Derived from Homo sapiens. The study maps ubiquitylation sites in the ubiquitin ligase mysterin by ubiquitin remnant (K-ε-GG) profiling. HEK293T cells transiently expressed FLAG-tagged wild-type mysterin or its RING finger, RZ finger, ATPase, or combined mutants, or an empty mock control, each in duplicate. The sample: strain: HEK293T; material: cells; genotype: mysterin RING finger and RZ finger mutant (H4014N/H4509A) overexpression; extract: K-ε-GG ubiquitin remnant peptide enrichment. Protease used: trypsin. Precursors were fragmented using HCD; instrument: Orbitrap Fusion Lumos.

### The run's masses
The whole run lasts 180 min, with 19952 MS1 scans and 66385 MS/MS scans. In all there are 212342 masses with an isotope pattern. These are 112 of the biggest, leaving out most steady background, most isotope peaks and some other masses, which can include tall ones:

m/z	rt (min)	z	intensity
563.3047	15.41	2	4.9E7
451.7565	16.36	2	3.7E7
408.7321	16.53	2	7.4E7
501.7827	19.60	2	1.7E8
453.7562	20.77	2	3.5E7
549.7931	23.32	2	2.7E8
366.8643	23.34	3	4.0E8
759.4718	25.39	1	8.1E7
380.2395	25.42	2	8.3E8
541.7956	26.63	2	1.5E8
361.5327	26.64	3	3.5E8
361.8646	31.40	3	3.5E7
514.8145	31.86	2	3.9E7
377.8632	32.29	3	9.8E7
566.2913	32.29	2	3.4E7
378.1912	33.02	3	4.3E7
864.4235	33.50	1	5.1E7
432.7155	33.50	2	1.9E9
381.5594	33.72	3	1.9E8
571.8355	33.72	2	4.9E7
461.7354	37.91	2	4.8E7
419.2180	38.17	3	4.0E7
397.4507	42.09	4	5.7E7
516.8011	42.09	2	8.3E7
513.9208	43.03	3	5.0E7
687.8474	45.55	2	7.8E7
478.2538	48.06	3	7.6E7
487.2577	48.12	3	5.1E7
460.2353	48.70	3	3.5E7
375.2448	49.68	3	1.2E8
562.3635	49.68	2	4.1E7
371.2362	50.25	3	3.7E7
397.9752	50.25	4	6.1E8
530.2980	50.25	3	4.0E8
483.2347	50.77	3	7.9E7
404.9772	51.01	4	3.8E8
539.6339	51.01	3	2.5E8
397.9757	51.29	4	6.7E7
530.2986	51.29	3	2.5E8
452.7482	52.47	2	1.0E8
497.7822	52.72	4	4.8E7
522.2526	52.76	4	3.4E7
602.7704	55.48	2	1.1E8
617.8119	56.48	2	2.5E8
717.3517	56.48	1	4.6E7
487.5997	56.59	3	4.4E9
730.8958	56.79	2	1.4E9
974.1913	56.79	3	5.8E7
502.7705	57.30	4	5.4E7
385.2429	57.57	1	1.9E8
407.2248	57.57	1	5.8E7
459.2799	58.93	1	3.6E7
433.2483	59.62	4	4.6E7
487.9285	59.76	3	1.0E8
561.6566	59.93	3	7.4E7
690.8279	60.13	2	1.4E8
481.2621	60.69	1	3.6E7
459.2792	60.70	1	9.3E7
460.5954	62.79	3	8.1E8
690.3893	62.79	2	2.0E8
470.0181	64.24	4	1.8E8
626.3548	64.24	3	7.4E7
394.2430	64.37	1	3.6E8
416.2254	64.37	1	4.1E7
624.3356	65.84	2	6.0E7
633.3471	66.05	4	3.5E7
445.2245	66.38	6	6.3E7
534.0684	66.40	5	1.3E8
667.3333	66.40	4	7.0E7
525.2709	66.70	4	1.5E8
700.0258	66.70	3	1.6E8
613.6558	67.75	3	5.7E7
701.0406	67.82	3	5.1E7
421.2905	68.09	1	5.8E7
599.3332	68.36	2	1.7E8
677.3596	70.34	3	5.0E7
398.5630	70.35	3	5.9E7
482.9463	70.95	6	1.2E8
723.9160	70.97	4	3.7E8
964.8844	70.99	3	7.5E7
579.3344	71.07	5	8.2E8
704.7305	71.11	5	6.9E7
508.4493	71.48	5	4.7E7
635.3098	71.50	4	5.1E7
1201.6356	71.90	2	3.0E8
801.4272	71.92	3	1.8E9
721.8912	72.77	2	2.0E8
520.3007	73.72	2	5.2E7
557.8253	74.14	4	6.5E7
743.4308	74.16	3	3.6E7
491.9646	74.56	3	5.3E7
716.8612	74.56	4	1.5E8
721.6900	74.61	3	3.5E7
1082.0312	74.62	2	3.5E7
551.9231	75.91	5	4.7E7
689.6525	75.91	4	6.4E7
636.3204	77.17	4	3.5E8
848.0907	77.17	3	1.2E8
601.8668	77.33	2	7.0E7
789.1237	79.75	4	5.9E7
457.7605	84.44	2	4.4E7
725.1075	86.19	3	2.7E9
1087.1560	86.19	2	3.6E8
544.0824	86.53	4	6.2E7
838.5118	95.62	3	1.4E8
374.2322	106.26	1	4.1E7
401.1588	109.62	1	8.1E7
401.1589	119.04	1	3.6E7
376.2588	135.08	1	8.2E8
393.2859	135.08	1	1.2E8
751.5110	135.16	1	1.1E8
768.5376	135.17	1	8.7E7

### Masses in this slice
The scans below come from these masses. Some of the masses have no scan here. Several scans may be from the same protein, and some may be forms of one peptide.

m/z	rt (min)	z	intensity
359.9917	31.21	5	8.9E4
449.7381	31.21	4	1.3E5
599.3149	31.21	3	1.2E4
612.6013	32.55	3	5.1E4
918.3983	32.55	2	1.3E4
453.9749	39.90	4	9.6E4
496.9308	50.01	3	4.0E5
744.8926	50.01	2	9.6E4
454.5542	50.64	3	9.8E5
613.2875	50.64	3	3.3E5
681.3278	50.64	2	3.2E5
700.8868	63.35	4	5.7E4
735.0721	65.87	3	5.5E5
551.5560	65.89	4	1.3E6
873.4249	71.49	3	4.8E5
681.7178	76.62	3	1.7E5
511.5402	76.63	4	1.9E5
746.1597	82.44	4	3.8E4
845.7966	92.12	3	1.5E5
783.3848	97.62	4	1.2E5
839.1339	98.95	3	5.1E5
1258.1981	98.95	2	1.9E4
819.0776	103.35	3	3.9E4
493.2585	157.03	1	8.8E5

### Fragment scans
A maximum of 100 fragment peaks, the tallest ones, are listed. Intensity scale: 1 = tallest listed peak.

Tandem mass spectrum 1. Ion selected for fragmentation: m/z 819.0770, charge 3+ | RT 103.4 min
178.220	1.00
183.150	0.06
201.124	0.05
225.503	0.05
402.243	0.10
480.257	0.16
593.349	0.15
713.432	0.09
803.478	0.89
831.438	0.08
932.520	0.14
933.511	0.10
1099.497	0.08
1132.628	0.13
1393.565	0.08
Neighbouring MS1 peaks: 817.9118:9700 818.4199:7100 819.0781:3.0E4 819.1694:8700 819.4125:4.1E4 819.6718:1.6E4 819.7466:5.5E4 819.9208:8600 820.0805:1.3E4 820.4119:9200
Leading candidate: SGK[GG]MSLIDDDFSLEPLISAFR 90%
From: G-protein coupled receptor-associated sorting protein 2 (GPRASP2, Q96D09)
Fragment ions: int(SL) 201.124, y7^2 402.243, y4 480.257, y7 803.478, b7 831.438, y8 932.520, y10 1132.628

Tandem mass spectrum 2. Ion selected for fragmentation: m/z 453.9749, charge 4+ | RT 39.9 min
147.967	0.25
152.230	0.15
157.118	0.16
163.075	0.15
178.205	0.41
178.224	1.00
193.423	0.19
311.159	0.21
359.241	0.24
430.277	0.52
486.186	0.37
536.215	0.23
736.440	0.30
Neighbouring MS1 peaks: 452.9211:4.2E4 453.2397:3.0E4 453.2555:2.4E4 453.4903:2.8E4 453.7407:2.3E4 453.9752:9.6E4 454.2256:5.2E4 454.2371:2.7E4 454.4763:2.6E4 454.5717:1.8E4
Leading candidate: SAHRDC[Carbamidomethyl]EDVAK[GG]AALR 60%; alternatively none of these 40%
From: Armadillo repeat-containing protein 6 (ARMC6, Q6NXE6), if the peptide is right
Fragment ions: y3 359.241, y4 430.277, b8^2 486.186

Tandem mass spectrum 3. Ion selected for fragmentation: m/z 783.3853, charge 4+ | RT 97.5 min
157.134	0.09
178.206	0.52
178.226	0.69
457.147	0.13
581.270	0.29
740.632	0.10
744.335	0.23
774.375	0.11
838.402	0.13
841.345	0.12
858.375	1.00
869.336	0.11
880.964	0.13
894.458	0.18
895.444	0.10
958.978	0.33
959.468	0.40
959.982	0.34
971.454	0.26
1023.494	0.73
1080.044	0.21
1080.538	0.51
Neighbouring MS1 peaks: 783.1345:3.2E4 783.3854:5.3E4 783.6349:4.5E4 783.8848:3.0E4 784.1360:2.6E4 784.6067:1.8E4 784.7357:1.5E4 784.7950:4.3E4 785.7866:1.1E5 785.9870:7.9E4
Leading candidate: unassigned

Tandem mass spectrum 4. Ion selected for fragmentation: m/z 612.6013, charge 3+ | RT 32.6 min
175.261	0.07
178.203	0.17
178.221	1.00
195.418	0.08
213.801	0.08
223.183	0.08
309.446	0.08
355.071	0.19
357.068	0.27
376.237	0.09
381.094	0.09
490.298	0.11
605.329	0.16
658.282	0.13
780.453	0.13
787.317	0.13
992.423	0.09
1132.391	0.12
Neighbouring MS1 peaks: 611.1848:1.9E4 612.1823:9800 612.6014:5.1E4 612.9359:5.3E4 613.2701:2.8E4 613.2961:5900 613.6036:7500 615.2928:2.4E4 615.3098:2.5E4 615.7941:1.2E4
Leading candidate: RAAEDDEDDDVDTK[GG]K 85%; alternatively none of these 15%
From: Prothymosin alpha (PTMA, P06454)
Fragment ions: y3 490.298, y4 605.329, b6 658.282, b7 787.317, b10 1132.391

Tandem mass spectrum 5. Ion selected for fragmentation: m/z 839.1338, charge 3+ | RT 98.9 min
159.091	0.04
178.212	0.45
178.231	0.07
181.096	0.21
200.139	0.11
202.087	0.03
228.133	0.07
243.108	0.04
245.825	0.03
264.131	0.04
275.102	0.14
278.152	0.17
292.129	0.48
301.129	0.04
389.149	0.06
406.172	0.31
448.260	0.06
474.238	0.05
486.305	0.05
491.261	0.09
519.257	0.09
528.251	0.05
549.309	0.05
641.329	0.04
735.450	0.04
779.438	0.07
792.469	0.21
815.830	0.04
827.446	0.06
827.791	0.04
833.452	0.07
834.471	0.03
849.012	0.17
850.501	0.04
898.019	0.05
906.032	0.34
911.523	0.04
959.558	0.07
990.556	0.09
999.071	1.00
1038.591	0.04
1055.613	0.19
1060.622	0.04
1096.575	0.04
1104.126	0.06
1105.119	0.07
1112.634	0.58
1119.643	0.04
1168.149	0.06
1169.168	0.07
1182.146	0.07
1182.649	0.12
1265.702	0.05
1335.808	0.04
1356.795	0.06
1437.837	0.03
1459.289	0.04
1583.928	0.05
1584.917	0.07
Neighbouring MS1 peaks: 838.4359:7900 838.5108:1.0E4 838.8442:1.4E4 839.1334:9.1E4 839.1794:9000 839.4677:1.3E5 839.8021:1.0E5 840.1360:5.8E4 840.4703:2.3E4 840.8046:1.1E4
Leading candidate: YQNIWNINLQLRPSLITGIMK 99%
From: Glutathione S-transferase kappa 1 (GSTK1, Q9Y2Q3)
Fragment ions: Imm-W 159.091, int(NI-CO) 200.139, int(NI) 228.133, int(QN) 243.108, a2 264.131, b2-NH3 275.102, y2 278.152, b2 292.129, int(WN) 301.129, b3-NH3 389.149, b3 406.172, y4 448.260, a4 491.261, b4 519.257, y5 549.309, y13^2 735.450, y14^2 792.469, b13^2 827.446, p-NH3^3 833.452, y15^2 849.012, y16^2 906.032, y9 959.558, y17-NH3^2 990.556, y17^2 999.071, y18^2 1055.613, y19-NH3^2 1104.126, y19^2 1112.634, y20-NH3^2 1168.149, y12 1356.795, y14 1583.928

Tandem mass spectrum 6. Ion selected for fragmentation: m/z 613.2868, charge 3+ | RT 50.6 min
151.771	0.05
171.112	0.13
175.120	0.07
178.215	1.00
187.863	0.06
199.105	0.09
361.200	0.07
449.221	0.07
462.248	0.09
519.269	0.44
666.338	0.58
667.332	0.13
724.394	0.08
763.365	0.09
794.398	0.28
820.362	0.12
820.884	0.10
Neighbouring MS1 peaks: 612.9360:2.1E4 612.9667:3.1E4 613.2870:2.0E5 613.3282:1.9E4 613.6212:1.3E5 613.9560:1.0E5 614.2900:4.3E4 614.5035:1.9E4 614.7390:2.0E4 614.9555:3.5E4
Leading candidate: TPSSDAQDK[GG]QFGTWR 99%
From: Translin-associated protein X (TSNAX, Q99598)
Fragment ions: a2 171.112, y1 175.120, b2 199.105, y2 361.200, y3 462.248, y4 519.269, y5 666.338, y6 794.398

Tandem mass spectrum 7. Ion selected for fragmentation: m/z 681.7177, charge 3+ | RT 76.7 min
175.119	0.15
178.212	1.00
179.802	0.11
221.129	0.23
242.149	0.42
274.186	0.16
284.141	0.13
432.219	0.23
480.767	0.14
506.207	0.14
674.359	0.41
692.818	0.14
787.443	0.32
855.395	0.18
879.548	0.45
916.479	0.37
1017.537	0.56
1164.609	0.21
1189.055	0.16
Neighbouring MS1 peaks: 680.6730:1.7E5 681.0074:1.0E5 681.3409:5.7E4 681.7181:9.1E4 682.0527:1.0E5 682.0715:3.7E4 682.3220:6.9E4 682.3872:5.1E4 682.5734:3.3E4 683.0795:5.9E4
Leading candidate: GALLKPWLFTEIK[GG]EQR 99%
From: tRNA-dihydrouridine(47) synthase [NAD(P)(+)]-like (DUS3L, Q96G46)
Fragment ions: y1 175.119, b3 242.149, int(PW) 284.141, y3 432.219, y4 674.359, y5 787.443, b8 879.548, y6 916.479, y7 1017.537, y8 1164.609

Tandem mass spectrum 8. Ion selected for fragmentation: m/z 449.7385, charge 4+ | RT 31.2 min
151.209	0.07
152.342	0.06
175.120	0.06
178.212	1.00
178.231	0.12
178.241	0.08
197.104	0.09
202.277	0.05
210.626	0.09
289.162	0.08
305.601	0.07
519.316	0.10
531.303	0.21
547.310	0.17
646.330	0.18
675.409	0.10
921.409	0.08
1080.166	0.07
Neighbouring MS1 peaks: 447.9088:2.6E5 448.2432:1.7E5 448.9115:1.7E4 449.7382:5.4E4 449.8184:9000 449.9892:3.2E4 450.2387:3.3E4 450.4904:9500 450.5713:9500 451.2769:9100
Leading candidate: GRPHVKPTNYDK[GG]NR 90%
From: tRNA-dihydrouridine(47) synthase [NAD(P)(+)]-like (DUS3L, Q96G46)
Fragment ions: y1 175.120, b2-NH3 197.104, y2 289.162, a5 519.316, y3 531.303, b5 547.310, y4 646.330, b6 675.409

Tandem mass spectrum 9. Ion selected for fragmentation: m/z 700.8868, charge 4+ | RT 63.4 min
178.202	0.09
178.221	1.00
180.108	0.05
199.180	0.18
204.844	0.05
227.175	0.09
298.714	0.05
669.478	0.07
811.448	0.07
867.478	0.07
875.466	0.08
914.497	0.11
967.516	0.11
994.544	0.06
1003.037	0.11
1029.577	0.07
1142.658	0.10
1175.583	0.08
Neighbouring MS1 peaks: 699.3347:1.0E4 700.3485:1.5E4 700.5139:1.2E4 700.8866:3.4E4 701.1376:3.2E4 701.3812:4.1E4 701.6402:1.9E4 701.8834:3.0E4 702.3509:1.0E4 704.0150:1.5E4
Leading candidate: IIVEGGGAVAALQAMK[GG]AHPQK[GG]AGVQK 25%; alternatively none of these 75%
From: Armadillo repeat-containing protein 6 (ARMC6, Q6NXE6), if the peptide is right
Fragment ions: a2 199.180, b2 227.175, y13^2 811.448, b10 867.478, y14^2 875.466, y16^2 967.516, y17-NH3^2 994.544, y17^2 1003.037

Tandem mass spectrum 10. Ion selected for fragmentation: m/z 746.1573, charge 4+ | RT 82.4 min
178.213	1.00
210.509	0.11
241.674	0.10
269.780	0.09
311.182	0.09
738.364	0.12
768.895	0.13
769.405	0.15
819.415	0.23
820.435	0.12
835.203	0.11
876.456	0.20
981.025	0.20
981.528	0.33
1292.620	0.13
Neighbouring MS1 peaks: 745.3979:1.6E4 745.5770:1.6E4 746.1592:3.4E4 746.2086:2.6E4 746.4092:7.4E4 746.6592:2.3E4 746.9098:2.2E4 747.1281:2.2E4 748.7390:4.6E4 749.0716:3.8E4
Leading candidate: [Gln->pyro-Glu]-QDLVK[GG]AGVLPLLTGAITHHGHHTDVVR 60%; alternatively none of these 40%
From: Armadillo repeat-containing protein 6 (ARMC6, Q6NXE6), if the peptide is right
Fragment ions: y14^2 768.895, y15^2 819.415, y18^2 981.025, y18^2+i 981.528

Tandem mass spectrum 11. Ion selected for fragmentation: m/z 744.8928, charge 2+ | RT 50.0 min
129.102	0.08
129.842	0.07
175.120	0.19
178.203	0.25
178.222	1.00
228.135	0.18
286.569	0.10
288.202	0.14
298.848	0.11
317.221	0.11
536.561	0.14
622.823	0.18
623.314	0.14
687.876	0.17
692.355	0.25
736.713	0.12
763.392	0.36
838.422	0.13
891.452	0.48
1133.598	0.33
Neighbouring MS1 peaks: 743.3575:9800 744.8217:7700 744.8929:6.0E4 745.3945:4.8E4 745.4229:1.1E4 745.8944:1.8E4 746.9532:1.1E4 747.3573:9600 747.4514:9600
Leading candidate: AGVQK[GG]QAC[Carbamidomethyl]MLIR 99%
From: Armadillo repeat-containing protein 6 (ARMC6, Q6NXE6)
Fragment ions: y1 175.120, b3 228.135, y2 288.202, y9-NH3^2 622.823, y5 692.355, y6 763.392, y7 891.452, y8 1133.598

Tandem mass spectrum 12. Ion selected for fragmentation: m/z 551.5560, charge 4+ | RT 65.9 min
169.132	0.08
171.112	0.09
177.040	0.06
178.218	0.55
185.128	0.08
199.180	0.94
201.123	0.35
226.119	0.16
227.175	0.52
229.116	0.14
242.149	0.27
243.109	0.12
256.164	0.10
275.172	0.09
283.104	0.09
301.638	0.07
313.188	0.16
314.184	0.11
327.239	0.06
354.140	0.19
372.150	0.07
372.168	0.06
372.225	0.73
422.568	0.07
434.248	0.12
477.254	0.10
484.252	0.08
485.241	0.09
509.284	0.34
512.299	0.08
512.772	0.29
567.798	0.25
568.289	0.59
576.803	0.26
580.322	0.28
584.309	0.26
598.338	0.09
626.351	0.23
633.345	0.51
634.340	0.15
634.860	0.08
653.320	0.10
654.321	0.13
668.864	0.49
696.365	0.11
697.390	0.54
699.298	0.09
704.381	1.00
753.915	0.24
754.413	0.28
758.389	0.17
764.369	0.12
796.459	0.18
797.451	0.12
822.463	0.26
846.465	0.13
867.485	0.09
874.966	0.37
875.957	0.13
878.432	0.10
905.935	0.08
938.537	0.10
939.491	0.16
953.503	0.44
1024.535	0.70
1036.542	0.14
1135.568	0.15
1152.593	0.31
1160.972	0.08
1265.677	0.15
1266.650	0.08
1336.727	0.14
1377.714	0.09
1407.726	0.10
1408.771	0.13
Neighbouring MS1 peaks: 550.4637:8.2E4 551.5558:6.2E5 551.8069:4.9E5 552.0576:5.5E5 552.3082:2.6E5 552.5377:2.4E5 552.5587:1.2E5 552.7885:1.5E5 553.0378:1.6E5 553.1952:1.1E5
Leading candidate: IIVEGGGAVAALQAMK[GG]AHPQK 99%
From: Armadillo repeat-containing protein 6 (ARMC6, Q6NXE6)
Fragment ions: int(AV) 171.112, int(AL) 185.128, a2 199.180, int(PQ) 226.119, b2 227.175, int(LQ) 242.149, int(GGGA) 243.109, int(AAL) 256.164, y2 275.172, int(ALQ) 313.188, int(K[GG]A) 314.184, y3 372.225, y10^3 422.568, y7^2 477.254, y4 509.284, y8^2 512.772, y9-NH3^2 568.289, y9^2 576.803, y5 580.322, b7 626.351, y10^2 633.345, y11^2 668.864, b8 697.390, y12^2 704.381, y13^2 753.915, y13^2+i 754.413, b9 796.459, y6 822.463, y16^2 846.465, b10 867.485, y17^2 874.966, b11 938.537, y18^2 939.491, y7 953.503, y8 1024.535, y9-NH3 1135.568, y9 1152.593, y10 1265.677, y11 1336.727

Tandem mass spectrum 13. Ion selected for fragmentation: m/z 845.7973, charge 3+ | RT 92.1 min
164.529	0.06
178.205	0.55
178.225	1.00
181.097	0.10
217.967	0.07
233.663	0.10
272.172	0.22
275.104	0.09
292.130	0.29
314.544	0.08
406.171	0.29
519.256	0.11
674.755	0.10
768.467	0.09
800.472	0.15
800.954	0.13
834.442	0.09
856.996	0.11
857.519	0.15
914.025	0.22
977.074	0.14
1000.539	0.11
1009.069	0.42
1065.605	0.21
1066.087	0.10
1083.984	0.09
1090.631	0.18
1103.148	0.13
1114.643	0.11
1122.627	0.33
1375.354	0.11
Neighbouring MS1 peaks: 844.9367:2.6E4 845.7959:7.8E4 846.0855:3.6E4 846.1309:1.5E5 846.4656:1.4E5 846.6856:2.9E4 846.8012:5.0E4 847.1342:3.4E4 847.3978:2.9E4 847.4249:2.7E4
Leading candidate: YQNIW[Trp->Kynurenin]NINLQLRPSLITGIM[Oxidation]K 40%; alternatively none of these 60%
From: Glutathione S-transferase kappa 1 (GSTK1, Q9Y2Q3), if the peptide is right
Fragment ions: b2-NH3 275.104, b2 292.130, b3 406.171, b4 519.256, y14-CH4SO^2 768.467, y14^2 800.472, y15^2 856.996, y16^2 914.025, y17-NH3^2 1000.539, y17^2 1009.069, y18^2 1065.605, y19-CH4SO^2 1090.631, y10-NH3 1114.643, y19^2 1122.627

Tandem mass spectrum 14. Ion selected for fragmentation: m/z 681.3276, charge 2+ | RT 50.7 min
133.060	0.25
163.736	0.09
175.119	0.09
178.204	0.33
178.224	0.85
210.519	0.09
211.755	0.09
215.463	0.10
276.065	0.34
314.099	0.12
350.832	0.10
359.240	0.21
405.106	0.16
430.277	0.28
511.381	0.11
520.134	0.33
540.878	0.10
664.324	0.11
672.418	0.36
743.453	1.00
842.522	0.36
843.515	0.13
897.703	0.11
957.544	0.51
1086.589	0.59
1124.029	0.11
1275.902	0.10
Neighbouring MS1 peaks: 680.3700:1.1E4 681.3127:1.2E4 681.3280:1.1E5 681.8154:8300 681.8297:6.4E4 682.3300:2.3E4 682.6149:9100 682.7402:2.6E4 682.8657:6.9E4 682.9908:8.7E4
Leading candidate: DC[Carbamidomethyl]EDVAK[GG]AALR 99%
From: Armadillo repeat-containing protein 6 (ARMC6, Q6NXE6)
Fragment ions: y1 175.119, b2 276.065, y3 359.240, b3 405.106, y4 430.277, b4 520.134, y5 672.418, y6 743.453, y7 842.522, y8 957.544, y9 1086.589

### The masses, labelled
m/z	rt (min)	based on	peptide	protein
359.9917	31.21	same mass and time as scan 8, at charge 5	GRPHVKPTNYDK[GG]NR	DUS3L
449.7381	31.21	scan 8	GRPHVKPTNYDK[GG]NR	DUS3L
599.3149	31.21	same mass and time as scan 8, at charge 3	GRPHVKPTNYDK[GG]NR	DUS3L
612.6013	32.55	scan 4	RAAEDDEDDDVDTK[GG]K	PTMA
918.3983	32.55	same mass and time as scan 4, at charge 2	RAAEDDEDDDVDTK[GG]K	PTMA
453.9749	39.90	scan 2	SAHRDC[Carbamidomethyl]EDVAK[GG]AALR (uncertain)	ARMC6, if the peptide is right
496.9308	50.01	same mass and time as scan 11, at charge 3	AGVQK[GG]QAC[Carbamidomethyl]MLIR	ARMC6
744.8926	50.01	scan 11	AGVQK[GG]QAC[Carbamidomethyl]MLIR	ARMC6
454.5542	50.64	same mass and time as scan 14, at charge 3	DC[Carbamidomethyl]EDVAK[GG]AALR	ARMC6
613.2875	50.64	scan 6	TPSSDAQDK[GG]QFGTWR	TSNAX
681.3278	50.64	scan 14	DC[Carbamidomethyl]EDVAK[GG]AALR	ARMC6
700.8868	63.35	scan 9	IIVEGGGAVAALQAMK[GG]AHPQK[GG]AGVQK (only a guess)	ARMC6, if the peptide is right
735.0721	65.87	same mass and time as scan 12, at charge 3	IIVEGGGAVAALQAMK[GG]AHPQK	ARMC6
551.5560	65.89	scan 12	IIVEGGGAVAALQAMK[GG]AHPQK	ARMC6
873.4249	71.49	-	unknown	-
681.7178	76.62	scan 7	GALLKPWLFTEIK[GG]EQR	DUS3L
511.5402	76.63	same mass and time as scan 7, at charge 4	GALLKPWLFTEIK[GG]EQR	DUS3L
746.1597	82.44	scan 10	[Gln->pyro-Glu]-QDLVK[GG]AGVLPLLTGAITHHGHHTDVVR (uncertain)	ARMC6, if the peptide is right
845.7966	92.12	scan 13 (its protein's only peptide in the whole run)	YQNIW[Trp->Kynurenin]NINLQLRPSLITGIM[Oxidation]K (only a guess)	GSTK1, if the peptide is right (rests on one peptide)
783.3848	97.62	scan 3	unknown	-
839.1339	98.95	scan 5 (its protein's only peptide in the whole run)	YQNIWNINLQLRPSLITGIMK	GSTK1 (rests on one peptide)
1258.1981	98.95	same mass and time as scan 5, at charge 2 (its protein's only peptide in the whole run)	YQNIWNINLQLRPSLITGIMK	GSTK1 (rests on one peptide)
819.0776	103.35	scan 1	SGK[GG]MSLIDDDFSLEPLISAFR	GPRASP2
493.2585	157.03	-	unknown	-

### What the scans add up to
- Scans 7 and 8: 2 peptides of tRNA-dihydrouridine(47) synthase [NAD(P)(+)]-like (DUS3L, Q96G46). These scans cover residues 109-122 and 522-537 of its 650 residues.
- Scans 11, 12 and 14: 3 peptides of Armadillo repeat-containing protein 6 (ARMC6, Q6NXE6). These scans cover residues 407-439 and 470-480 of its 501 residues. Scans 2, 9 and 10 may belong here too.